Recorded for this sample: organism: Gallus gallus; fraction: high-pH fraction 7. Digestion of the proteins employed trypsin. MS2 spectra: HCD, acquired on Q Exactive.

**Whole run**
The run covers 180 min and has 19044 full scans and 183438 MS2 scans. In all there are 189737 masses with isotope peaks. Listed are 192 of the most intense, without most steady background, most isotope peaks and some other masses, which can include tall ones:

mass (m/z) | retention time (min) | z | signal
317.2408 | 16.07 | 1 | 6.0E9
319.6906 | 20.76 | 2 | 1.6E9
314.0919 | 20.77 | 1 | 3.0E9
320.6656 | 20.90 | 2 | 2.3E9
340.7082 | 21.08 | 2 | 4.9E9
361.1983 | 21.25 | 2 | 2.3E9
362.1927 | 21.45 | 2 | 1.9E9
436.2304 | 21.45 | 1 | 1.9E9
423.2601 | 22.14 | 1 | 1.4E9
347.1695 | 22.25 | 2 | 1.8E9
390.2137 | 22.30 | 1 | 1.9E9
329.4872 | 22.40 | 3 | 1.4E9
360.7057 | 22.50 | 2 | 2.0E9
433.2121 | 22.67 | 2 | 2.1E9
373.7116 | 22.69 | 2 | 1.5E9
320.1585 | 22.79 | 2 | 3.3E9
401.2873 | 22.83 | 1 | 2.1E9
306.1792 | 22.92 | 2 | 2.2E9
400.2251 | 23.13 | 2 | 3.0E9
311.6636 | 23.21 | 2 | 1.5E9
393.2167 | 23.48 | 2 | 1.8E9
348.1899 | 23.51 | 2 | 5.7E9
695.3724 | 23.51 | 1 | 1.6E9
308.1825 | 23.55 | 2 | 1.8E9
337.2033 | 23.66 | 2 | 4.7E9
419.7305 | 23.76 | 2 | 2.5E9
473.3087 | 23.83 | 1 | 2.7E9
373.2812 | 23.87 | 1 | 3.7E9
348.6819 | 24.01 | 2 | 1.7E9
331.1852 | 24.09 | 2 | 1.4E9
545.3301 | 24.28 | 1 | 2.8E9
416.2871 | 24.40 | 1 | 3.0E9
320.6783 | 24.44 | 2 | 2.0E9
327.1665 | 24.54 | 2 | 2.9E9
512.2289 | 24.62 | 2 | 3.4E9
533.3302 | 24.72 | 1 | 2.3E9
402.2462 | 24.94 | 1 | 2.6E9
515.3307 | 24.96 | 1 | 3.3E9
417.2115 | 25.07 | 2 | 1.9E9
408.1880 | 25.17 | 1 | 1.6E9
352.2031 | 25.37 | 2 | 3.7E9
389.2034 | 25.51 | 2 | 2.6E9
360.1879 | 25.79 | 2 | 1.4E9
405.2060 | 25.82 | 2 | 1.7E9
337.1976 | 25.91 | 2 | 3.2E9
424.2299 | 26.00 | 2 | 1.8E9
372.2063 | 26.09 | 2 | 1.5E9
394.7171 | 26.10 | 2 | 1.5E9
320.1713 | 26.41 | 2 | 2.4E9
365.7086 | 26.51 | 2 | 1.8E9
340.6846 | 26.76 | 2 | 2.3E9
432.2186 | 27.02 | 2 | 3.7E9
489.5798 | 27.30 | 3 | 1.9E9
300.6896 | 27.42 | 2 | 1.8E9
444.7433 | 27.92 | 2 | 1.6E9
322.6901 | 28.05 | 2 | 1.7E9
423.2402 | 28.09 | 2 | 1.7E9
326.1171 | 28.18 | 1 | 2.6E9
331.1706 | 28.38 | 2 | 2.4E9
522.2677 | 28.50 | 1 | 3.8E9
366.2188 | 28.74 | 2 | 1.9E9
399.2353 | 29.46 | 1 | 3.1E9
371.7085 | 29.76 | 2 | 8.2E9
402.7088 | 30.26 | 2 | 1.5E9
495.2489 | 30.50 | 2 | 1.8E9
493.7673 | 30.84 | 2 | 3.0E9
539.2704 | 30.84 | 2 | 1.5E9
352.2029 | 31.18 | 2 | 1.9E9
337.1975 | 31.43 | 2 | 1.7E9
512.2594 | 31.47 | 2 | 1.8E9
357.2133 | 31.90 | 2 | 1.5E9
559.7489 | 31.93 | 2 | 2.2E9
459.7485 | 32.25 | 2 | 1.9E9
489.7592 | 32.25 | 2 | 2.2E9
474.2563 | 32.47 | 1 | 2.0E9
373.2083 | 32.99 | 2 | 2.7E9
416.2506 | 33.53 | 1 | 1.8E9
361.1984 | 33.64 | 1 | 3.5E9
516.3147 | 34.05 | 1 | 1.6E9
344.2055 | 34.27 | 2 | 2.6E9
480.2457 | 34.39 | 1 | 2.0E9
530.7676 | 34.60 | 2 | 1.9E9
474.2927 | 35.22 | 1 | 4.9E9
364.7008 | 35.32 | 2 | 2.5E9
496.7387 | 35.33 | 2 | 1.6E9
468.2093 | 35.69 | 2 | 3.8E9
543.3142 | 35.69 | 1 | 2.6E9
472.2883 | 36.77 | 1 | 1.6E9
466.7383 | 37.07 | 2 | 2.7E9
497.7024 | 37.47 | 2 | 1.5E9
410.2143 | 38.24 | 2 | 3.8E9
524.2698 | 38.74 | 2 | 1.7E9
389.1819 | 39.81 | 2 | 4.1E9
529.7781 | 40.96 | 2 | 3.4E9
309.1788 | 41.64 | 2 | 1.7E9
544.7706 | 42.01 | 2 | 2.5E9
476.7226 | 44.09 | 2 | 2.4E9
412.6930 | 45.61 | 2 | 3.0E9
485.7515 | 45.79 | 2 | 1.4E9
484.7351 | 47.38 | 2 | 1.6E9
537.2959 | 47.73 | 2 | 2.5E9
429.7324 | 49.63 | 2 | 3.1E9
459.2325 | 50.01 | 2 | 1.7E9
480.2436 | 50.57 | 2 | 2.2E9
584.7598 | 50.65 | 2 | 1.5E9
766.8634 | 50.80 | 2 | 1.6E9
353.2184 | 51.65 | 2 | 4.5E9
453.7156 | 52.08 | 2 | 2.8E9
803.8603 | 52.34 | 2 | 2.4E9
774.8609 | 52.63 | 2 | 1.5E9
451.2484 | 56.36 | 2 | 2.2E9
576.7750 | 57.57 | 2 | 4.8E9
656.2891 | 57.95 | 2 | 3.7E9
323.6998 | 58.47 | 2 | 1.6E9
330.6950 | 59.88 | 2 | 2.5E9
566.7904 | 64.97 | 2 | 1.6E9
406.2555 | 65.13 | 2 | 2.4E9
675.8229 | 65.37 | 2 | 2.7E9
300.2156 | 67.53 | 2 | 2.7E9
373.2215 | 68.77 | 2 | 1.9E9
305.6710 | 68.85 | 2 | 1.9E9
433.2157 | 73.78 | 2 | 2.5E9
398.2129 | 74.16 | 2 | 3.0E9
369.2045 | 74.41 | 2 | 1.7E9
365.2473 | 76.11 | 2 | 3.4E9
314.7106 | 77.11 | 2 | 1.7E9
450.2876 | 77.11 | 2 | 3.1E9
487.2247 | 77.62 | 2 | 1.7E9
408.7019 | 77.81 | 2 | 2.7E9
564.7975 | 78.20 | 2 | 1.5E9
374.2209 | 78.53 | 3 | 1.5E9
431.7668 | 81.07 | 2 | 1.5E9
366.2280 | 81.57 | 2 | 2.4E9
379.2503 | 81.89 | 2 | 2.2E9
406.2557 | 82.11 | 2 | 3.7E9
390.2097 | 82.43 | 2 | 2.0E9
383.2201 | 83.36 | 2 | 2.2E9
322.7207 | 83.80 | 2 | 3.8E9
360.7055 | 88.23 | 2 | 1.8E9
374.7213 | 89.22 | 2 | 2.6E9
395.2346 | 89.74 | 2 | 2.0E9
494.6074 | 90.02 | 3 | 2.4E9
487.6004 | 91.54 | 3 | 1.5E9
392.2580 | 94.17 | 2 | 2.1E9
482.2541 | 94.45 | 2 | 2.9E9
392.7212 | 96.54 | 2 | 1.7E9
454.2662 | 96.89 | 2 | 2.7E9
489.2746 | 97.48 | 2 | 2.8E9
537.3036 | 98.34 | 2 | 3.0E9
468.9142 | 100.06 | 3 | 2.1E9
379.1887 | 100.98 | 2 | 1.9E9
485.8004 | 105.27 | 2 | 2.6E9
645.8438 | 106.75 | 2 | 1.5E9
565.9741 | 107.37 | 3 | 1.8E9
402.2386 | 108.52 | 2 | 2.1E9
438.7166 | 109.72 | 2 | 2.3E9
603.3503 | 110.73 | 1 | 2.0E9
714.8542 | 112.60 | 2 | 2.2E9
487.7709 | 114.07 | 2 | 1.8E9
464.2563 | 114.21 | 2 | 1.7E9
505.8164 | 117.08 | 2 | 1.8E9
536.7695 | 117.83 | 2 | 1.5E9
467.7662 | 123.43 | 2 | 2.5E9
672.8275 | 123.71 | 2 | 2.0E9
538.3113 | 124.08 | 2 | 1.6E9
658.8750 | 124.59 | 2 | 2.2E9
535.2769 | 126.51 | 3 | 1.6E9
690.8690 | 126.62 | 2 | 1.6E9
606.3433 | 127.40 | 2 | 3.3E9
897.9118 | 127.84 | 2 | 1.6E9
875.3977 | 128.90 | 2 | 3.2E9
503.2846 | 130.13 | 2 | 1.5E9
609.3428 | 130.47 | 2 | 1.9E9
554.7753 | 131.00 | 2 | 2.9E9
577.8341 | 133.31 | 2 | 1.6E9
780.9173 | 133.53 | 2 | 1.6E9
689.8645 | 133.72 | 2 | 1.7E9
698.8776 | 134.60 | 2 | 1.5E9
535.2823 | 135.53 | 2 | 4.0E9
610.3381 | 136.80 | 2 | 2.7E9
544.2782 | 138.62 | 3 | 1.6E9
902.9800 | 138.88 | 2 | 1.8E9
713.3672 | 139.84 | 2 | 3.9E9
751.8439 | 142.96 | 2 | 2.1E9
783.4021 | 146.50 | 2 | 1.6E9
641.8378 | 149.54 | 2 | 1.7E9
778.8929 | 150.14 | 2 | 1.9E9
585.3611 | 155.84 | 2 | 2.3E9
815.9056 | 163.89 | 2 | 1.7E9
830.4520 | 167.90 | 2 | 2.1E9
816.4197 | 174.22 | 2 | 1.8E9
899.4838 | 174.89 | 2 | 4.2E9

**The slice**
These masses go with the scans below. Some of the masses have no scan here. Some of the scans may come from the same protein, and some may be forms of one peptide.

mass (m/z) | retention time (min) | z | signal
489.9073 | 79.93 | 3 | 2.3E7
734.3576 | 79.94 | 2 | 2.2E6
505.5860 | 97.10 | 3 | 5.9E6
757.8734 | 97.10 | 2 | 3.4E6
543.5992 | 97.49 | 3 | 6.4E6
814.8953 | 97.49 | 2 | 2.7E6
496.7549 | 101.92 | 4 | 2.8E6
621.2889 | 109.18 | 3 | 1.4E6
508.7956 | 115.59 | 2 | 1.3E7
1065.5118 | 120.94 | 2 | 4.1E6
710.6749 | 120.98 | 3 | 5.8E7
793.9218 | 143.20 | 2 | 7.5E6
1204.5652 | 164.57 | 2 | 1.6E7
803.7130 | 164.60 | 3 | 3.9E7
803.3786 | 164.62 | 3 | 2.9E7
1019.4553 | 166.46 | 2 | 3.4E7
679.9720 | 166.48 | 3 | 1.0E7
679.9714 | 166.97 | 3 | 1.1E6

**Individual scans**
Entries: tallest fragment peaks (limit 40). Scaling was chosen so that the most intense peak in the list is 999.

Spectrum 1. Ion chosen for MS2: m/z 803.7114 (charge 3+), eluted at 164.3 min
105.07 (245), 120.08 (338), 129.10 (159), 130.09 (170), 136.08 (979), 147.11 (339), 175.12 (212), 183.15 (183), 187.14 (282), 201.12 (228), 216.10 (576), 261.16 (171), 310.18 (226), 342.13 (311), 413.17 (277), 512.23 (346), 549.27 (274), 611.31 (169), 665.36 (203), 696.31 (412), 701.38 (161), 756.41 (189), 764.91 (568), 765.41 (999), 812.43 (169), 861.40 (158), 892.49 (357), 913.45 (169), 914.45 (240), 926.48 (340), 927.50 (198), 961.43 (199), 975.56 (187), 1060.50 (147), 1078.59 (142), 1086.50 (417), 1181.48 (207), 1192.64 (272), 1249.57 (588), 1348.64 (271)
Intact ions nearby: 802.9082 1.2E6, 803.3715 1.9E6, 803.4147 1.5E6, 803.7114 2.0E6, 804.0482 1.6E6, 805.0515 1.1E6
Candidate peptides:
1. SQYGLPEDAVVYC(cam)NFNQLYK selected as M+1 [99%]
Assigned peaks:
  136.08 Imm-Y
  1249.57 y9
  216.10 b2
  1086.50 y8
  512.23 int PEDAV
  926.48 y7
  147.11 y1
  120.08 Imm-F
  342.13 int PED
  413.17 int PEDA
  549.27 b5
  1348.64 y10
  310.18 y2
  665.36 y5
  961.43 b9
  130.09 y1-NH3
  611.31 int PEDAVV
  812.43 y6
  129.10 y1-H2O
  1060.50 b10

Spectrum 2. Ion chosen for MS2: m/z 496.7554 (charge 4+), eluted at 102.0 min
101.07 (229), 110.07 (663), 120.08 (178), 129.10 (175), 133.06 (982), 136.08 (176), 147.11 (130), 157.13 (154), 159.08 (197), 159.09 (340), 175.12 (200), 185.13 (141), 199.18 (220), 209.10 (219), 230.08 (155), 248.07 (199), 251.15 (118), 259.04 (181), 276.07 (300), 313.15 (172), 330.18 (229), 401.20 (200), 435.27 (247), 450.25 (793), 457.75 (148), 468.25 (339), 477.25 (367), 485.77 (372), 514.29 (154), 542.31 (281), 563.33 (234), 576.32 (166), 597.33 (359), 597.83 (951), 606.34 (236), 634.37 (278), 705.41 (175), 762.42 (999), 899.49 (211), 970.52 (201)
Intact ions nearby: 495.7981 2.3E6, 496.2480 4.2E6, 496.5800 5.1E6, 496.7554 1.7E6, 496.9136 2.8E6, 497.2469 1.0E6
Candidate peptides:
1. IHQDGIHILINM(ox)N(deam)GYTK [60%]
2. IHQDGIHILIN(deam)M(ox)NGYTK [5%]
Assigned peaks, assuming the first:
  110.07 Imm-H
  468.25 y4
  101.07 Imm-Q
  401.20 b7++
  136.08 Imm-Y
  129.10 y1-H2O
  514.29 b9++
  457.75 b8++
  147.11 y1
  251.15 b2

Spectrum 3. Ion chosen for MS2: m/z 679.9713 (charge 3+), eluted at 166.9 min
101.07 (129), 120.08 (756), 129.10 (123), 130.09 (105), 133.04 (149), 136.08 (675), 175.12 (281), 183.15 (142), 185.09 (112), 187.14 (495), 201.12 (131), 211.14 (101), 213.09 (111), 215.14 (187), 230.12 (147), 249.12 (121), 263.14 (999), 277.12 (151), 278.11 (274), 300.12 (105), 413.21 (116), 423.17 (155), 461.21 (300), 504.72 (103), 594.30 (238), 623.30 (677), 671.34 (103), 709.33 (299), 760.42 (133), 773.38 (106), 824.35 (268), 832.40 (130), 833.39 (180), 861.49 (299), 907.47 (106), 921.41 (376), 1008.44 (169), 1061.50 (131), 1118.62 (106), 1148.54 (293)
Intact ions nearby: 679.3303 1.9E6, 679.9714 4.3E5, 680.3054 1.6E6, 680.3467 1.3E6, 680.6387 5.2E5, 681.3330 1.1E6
Candidate peptides:
1. FEVFC(cam)YALSPDDGTNFR [90%]
Assigned peaks:
  120.08 Imm-F
  136.08 Imm-Y
  921.41 y8
  461.21 y8++
  709.33 y6
  175.12 y1
  824.35 y7
  594.30 y5
  1008.44 y9
  277.12 b2
  133.04 Imm-C(cam)
  249.12 a2
  413.21 int LSPD
  300.12 int SPD
  504.72 y9++

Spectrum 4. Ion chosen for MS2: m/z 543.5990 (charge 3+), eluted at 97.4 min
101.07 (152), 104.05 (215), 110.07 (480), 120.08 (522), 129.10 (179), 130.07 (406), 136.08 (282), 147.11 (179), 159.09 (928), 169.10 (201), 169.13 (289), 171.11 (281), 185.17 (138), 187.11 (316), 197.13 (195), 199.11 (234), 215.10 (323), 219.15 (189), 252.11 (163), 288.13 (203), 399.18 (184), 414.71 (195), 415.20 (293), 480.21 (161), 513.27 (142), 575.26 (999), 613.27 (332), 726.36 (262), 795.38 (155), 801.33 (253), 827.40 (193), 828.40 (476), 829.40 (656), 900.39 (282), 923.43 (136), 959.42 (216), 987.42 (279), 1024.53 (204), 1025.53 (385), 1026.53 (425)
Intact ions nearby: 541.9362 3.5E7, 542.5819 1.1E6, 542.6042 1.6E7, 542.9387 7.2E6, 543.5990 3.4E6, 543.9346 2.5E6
Candidate peptides:
1. NHFVDLSQIPC(cam)NGK [90%]
Assigned peaks:
  575.26 y5
  120.08 Imm-F
  110.07 Imm-H
  613.27 b5
  187.11 y2-NH3
  726.36 b6
  288.13 y5++
  399.18 b3
  129.10 y1-H2O
  147.11 y1
  252.11 b2
  795.38 b7-H2O
  101.07 Imm-Q
  923.43 b8-H2O

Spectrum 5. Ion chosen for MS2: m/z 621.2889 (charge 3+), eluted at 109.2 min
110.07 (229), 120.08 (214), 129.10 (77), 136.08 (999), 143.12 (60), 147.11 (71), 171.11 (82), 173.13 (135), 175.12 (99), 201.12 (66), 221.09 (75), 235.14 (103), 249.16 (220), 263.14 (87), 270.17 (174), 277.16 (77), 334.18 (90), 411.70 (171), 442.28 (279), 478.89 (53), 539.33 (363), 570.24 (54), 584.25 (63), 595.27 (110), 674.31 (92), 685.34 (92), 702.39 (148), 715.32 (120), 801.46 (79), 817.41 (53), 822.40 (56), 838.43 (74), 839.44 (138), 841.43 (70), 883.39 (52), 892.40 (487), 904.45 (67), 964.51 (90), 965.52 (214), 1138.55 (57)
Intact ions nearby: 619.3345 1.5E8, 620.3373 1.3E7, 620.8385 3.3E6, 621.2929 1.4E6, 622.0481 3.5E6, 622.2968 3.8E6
Candidate peptides:
1. IGYVSSDFGNHPTSHLM [90%]
Assigned peaks:
  136.08 Imm-Y
  110.07 Imm-H
  120.08 Imm-F
  411.70 y7++
  715.32 y13++
  685.34 y6
  334.18 b3
  171.11 b2
  143.12 a2
  822.40 y7

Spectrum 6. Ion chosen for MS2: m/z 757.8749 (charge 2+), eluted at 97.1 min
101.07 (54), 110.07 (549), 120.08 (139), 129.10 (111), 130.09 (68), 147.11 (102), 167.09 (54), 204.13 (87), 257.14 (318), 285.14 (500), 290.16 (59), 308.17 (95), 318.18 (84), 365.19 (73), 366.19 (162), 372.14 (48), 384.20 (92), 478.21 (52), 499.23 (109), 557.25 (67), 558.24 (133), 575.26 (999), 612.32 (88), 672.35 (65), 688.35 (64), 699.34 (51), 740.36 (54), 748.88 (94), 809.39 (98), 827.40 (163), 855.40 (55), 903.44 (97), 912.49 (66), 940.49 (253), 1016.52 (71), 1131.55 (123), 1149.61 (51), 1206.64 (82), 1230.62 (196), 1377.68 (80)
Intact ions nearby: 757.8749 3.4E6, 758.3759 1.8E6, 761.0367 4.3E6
Against scan 4, this peptide measures about 114.04 Da lighter. Recurring here: scan 4's y1 and y5. Shifted by that mass: scan 4's b3 to 285.14 (b2 here), b5 to 499.23 (b4 here), b6 to 612.32 (b5 here).
Candidate peptides:
1. HFVDLSQIPC(cam)NGK [99%]
Assigned peaks:
  575.26 y5
  110.07 Imm-H
  285.14 b2
  257.14 a2
  940.49 b8
  1230.62 y11
  827.40 b7
  366.19 b3-H2O
  120.08 Imm-F
  558.24 y5-NH3
  1131.55 y10
  129.10 y1-H2O
  499.23 b4
  147.11 y1
  809.39 b7-H2O
  903.44 y8
  748.88 p-H2O++
  384.20 b3
  612.32 b5
  204.13 y2
  318.18 y3
  1377.68 y12
  1016.52 y9
  130.09 y1-NH3
  912.49 a8
  688.35 y6
  101.07 Imm-Q
  478.21 y4
  699.34 b6
  372.14 int PC(cam)N

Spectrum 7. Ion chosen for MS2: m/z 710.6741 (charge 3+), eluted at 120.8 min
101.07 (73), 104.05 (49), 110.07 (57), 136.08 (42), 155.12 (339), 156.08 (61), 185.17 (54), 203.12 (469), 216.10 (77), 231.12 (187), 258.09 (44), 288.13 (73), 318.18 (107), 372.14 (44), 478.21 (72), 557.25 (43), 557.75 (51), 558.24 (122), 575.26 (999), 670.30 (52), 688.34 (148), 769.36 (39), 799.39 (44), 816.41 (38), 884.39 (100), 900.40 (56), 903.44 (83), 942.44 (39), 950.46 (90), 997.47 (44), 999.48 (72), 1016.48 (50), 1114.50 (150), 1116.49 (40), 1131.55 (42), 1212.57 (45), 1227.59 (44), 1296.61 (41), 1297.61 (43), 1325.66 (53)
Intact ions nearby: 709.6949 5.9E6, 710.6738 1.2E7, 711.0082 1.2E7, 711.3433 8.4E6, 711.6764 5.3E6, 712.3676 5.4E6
Against scan 4, this peptide measures about 501.23 Da heavier. The peaks in common include scan 4's y5 and y5++. Shifted by that mass: that scan's b3 to 900.40 (b8 here), b5 to 1114.50 (b10 here), b6 to 1227.59 (b11 here).
Candidate peptides:
1. VMAEANHFVDLSQIPC(cam)NGK [99%]
Assigned peaks:
  575.26 y5
  203.12 a2
  231.12 b2
  1114.50 b10
  688.34 y6
  318.18 y3
  950.46 y17++
  903.44 y8
  216.10 int SQ
  288.13 y5++
  101.07 Imm-Q
  478.21 y4
  999.48 b9
  110.07 Imm-H
  900.40 b8
  557.75 b10++
  104.05 Imm-M
  372.14 int PC(cam)N
  258.09 int PC(cam)
  1227.59 b11
  1297.61 b12-H2O isotope
  1131.55 y10
  1296.61 b12-H2O
  816.41 y7

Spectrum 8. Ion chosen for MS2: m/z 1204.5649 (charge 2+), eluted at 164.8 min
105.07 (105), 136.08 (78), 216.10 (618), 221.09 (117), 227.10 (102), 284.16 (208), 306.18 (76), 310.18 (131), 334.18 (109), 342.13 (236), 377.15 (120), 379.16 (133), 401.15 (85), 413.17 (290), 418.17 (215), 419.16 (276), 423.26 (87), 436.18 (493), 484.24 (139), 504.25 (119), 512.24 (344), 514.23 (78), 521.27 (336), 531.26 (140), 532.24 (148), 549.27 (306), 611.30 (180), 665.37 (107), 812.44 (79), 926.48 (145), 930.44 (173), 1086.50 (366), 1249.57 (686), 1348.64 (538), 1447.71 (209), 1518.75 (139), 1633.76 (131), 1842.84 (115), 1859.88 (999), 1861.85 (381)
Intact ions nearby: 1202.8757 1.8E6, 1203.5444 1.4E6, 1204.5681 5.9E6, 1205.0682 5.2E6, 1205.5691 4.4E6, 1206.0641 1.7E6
Candidate peptides:
1. SQYGLPEDAVVYC(cam)NFNQLYK [99%]
Assigned peaks:
  1859.88 y15
  1249.57 y9
  216.10 b2
  1348.64 y10
  436.18 b4
  1086.50 y8
  512.24 int PEDAV
  521.27 a5
  549.27 b5
  413.17 int PEDA
  419.16 b4-NH3
  342.13 int PED
  418.17 b4-H2O
  1447.71 y11
  611.30 int PEDAVV
  930.44 y15++
  532.24 b5-NH3
  926.48 y7
  531.26 b5-H2O
  1518.75 y12
  379.16 b3
  1633.76 y13
  310.18 y2
  221.09 int YG
  1842.84 y15-NH3
  334.18 int YGL
  665.37 y5
  227.10 int PE
  423.26 y3
  812.44 y6
  136.08 Imm-Y

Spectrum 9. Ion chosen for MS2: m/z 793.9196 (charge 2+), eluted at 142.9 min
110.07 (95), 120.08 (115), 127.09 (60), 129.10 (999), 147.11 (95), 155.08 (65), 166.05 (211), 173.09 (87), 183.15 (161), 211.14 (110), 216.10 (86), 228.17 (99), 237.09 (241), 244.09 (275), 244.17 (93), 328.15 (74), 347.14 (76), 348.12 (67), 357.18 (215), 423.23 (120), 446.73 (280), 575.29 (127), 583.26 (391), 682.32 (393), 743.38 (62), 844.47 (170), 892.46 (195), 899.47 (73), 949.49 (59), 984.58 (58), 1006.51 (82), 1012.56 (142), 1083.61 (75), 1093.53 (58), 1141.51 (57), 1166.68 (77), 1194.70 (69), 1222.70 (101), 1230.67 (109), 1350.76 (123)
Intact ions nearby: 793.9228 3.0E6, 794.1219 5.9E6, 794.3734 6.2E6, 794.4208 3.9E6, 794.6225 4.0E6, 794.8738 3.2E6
Candidate peptides:
1. NELFALRPAPIQAM(ox) [99%]
Assigned peaks:
  244.09 b2
  237.09 y2
  357.18 b3
  166.05 y1
  844.47 b7
  1012.56 b9
  575.29 b5
  1350.76 b12
  120.08 Imm-F
  1230.67 y11
  1222.70 b11
  173.09 y2-CH4SO
  216.10 a2
  1166.68 y11-CH4SO
  347.14 y3-H2O
  1083.61 y10
  899.47 y8
  1194.70 a11
  348.12 y3-NH3
  743.38 y7

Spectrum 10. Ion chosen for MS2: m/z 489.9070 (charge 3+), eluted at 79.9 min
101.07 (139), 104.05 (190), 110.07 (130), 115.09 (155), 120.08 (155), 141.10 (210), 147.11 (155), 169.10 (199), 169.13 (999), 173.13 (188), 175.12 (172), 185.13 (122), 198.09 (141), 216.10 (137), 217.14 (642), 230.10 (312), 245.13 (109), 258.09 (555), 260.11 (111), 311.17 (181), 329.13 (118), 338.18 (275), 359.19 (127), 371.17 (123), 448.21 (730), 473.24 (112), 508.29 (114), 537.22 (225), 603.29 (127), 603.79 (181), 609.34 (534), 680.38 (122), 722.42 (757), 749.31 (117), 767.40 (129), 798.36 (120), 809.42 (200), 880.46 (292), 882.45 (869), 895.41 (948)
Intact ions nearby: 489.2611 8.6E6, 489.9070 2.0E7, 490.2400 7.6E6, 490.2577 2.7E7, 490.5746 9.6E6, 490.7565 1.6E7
Candidate peptides:
1. LMQSIPGMHNPDK [99%]
Assigned peaks:
  895.41 y8
  448.21 y8++
  217.14 a2
  537.22 int PGMHN
  104.05 Imm-M
  603.79 b11++
  147.11 y1
  101.07 Imm-Q
  110.07 Imm-H
  359.19 y3
  603.29 y11-H2O++
  371.17 y6++
  798.36 y7
  473.24 y4
  245.13 b2

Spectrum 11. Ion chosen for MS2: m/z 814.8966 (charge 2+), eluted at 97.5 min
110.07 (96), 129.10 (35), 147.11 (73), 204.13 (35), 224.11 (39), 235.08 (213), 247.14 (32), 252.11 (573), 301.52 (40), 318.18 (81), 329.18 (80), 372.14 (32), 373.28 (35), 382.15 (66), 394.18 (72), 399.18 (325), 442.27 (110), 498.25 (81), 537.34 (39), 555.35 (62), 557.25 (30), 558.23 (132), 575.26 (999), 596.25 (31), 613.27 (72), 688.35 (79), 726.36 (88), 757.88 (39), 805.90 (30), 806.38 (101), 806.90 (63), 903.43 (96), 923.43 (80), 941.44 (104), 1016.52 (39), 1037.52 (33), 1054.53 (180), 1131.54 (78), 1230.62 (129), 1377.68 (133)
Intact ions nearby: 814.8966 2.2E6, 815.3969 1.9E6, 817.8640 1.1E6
Same neutral mass as scan 4, at another charge and at about the same time. Recurring here: scan 4's b2, b3, b5, b6, y1 and y5.
Candidate peptides:
1. NHFVDLSQIPC(cam)NGK [99%]
Assigned peaks:
  575.26 y5
  252.11 b2
  399.18 b3
  235.08 b2-NH3
  1054.53 b9
  1377.68 y12
  558.23 y5-NH3
  1230.62 y11
  442.27 int LSQI
  941.44 b8
  806.38 p-NH3++
  903.43 y8
  110.07 Imm-H
  726.36 b6
  318.18 y3
  498.25 b4
  329.18 int LSQ
  923.43 b8-H2O
  688.35 y6
  1131.54 y10
  147.11 y1
  613.27 b5
  382.15 b3-NH3
  1016.52 y9
  224.11 a2
  757.88 y13++
  129.10 y1-H2O
  204.13 y2
  1037.52 b9-NH3
  247.14 int FV
  372.14 int PC(cam)N
  596.25 b5-NH3
  805.90 p-H2O++

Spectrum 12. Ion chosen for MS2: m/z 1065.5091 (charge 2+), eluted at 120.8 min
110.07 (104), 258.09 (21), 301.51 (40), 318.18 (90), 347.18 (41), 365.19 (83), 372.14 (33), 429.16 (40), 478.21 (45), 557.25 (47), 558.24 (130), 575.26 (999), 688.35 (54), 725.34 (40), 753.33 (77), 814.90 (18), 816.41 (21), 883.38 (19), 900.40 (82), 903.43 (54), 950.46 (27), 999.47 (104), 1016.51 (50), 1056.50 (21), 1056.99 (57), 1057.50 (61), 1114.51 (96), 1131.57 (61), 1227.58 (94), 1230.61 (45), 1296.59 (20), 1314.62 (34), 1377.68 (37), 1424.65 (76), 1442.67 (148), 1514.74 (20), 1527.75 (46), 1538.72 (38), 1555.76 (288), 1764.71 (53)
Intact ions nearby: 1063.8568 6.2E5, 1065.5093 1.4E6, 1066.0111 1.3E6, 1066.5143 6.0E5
The same neutral mass as scan 7, at another charge and at about the same time. Recurring here: that scan's y3, y4, y5, y6, y7, y8, y10 and y17++.
Candidate peptides:
1. VMAEANHFVDLSQIPC(cam)NGK [99%]
Assigned peaks:
  575.26 y5
  1555.76 b14
  1442.67 b13
  558.24 y5-NH3
  110.07 Imm-H
  999.47 b9
  1114.51 b10
  1227.58 b11
  318.18 y3
  900.40 b8
  753.33 b7
  1424.65 b13-H2O
  1131.57 y10
  1056.99 p-NH3++
  903.43 y8
  688.35 y6
  1016.51 y9
  478.21 y4
  1230.61 y11
  725.34 a7
  429.16 int PC(cam)NG
  1538.72 b14-NH3
  1377.68 y12
  1314.62 b12
  372.14 int PC(cam)N
  950.46 y17++
  258.09 int PC(cam)
  1056.50 p-H2O++
  816.41 y7
  1296.59 b12-H2O
  1514.74 y13
  883.38 b8-NH3
  814.90 y14++

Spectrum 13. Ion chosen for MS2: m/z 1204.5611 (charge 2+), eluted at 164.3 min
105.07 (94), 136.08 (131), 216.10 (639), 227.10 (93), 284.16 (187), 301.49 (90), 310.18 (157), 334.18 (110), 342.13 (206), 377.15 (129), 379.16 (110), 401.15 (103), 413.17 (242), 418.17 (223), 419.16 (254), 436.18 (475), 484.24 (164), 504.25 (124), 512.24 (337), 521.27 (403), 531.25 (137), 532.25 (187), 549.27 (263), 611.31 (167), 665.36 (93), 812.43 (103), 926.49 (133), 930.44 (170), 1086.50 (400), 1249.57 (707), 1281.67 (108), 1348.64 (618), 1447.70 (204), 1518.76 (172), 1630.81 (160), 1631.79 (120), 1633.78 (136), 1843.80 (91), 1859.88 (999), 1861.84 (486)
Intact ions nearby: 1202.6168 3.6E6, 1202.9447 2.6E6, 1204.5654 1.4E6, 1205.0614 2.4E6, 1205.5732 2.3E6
Same precursor as scan 8. Recurring here: scan 8's y8, y9, y10, y11, y12, y13, y15 and y15++.
Candidate peptides:
1. SQYGLPEDAVVYC(cam)NFNQLYK [99%]
Assigned peaks:
  1859.88 y15
  1249.57 y9
  216.10 b2
  1348.64 y10
  436.18 b4
  521.27 a5
  1086.50 y8
  512.24 int PEDAV
  549.27 b5
  419.16 b4-NH3
  413.17 int PEDA
  418.17 b4-H2O
  342.13 int PED
  1447.70 y11
  532.25 b5-NH3
  1518.76 y12
  930.44 y15++
  611.31 int PEDAVV
  310.18 y2
  531.25 b5-H2O
  1633.78 y13
  926.49 y7
  136.08 Imm-Y
  379.16 b3
  334.18 int YGL
  812.43 y6
  665.36 y5
  227.10 int PE

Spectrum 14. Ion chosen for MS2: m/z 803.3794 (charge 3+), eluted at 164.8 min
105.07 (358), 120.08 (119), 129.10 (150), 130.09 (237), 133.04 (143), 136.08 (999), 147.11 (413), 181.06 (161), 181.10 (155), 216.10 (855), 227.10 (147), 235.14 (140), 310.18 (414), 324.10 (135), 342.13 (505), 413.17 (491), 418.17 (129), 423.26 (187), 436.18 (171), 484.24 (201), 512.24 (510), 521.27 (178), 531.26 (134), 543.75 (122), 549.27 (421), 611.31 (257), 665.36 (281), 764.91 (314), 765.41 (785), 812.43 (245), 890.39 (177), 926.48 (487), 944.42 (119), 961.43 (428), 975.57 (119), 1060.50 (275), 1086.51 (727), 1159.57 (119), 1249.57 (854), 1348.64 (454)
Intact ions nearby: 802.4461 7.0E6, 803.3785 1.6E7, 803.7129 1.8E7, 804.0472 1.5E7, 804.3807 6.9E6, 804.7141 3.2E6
The same neutral mass as scan 8, in a different charge state and at about the same time. Recurring here: that scan's y2, y3, y5, y6, y7, y8, y9 and y10.
Candidate peptides:
1. SQYGLPEDAVVYC(cam)NFNQLYK [99%]
Assigned peaks:
  136.08 Imm-Y
  216.10 b2
  1249.57 y9
  1086.51 y8
  512.24 int PEDAV
  342.13 int PED
  413.17 int PEDA
  926.48 y7
  1348.64 y10
  961.43 b9
  549.27 b5
  310.18 y2
  147.11 y1
  665.36 y5
  1060.50 b10
  611.31 int PEDAVV
  812.43 y6
  130.09 y1-NH3
  423.26 y3
  521.27 a5
  890.39 b8
  436.18 b4
  129.10 y1-H2O
  227.10 int PE
  133.04 Imm-C(cam)
  324.10 int YC(cam)
  531.26 b5-H2O
  418.17 b4-H2O
  543.75 y8++
  1159.57 b11
  120.08 Imm-F

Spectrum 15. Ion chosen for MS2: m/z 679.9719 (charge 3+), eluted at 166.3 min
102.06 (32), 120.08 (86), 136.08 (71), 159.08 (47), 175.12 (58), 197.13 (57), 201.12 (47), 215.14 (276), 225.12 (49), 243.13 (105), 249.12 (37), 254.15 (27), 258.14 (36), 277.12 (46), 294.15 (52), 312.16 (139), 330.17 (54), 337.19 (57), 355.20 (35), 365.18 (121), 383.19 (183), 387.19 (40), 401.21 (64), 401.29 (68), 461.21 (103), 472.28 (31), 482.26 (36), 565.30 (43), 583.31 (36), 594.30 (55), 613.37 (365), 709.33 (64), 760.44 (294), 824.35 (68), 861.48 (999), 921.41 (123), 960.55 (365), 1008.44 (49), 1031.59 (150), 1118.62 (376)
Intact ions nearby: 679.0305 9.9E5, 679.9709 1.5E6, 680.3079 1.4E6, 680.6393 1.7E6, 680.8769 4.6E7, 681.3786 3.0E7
The same precursor as scan 3. Shared peaks include that scan's b2, y1, y5, y6, y7, y8, y8++ and y9.
Candidate peptides:
1. FEVFC(cam)YALSPDDGTNFR [90%]
Assigned peaks:
  921.41 y8
  461.21 y8++
  120.08 Imm-F
  136.08 Imm-Y
  824.35 y7
  709.33 y6
  175.12 y1
  594.30 y5
  1008.44 y9
  277.12 b2
  249.12 a2
  102.06 Imm-E
Further peaks fit a co-eluting peptide: ELSAVTFPDIIR, 2+, precursor 680.88. Ions: b2 243.13, b3 330.17, b4 401.21, y3 401.29, y5 613.37, y6 760.44, y7 861.48, y8 960.55, y9 1031.59, y10 1118.62

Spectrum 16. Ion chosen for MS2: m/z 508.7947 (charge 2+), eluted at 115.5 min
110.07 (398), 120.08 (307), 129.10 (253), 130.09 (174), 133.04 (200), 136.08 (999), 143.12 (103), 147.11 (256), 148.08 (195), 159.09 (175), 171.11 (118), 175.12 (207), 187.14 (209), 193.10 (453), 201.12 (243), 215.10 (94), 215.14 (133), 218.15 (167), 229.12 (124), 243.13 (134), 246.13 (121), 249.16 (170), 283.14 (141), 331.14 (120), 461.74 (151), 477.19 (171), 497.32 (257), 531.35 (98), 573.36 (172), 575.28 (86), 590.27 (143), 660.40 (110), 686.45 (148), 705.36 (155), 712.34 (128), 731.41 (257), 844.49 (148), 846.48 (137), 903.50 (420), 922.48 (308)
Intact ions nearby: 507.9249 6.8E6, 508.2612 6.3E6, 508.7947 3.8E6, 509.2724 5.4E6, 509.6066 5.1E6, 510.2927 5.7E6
Candidate peptides:
1. LGC(cam)LELIAK [99%]
Assigned peaks:
  903.50 y8
  147.11 y1
  129.10 y1-H2O
  201.12 y2-NH3
  133.04 Imm-C(cam)
  130.09 y1-NH3
  573.36 y5
  218.15 y2
  686.45 y6
  846.48 y7
  331.14 b3
  171.11 b2
  143.12 a2

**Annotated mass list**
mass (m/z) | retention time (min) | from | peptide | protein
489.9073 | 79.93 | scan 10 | LMQSIPGMHNPDK | OGT
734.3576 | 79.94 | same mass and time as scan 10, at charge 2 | LMQSIPGMHNPDK | OGT
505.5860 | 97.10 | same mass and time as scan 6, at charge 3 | HFVDLSQIPC(cam)NGK | OGT
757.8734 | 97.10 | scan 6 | HFVDLSQIPC(cam)NGK | OGT
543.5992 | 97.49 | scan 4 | NHFVDLSQIPC(cam)NGK | OGT
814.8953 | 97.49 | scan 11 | NHFVDLSQIPC(cam)NGK | OGT
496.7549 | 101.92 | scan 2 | IHQDGIHILINM(ox)N(deam)GYTK (uncertain) | OGT, if the peptide is right
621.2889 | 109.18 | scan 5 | IGYVSSDFGNHPTSHLM | OGT
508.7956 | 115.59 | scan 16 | LGC(cam)LELIAK | OGT
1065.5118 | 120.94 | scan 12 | VMAEANHFVDLSQIPC(cam)NGK | OGT
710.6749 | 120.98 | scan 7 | VMAEANHFVDLSQIPC(cam)NGK | OGT
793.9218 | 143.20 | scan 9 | NELFALRPAPIQAM(ox) | OGT
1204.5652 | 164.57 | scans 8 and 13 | SQYGLPEDAVVYC(cam)NFNQLYK | OGT
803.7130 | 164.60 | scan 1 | SQYGLPEDAVVYC(cam)NFNQLYK selected as M+1 | OGT
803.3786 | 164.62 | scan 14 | SQYGLPEDAVVYC(cam)NFNQLYK | OGT
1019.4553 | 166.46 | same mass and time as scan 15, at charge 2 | FEVFC(cam)YALSPDDGTNFR | OGT
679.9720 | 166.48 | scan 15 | FEVFC(cam)YALSPDDGTNFR | OGT
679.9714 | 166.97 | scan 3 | FEVFC(cam)YALSPDDGTNFR | OGT

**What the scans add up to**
- Scans 1, 3, 4, 5, 6, 7, 8, 9, 10, 11, 12, 13, 14, 15 and 16: 9 peptides of UDP-N-acetylglucosamine--peptide N-acetylglucosaminyltransferase 110 kDa subunit (OGT, A0A8V0YYY4). These scans cover residues 558-602, 605-623, 648-661, 832-851 and 962-970 of its 1045 residues. Scan 2 may belong here too.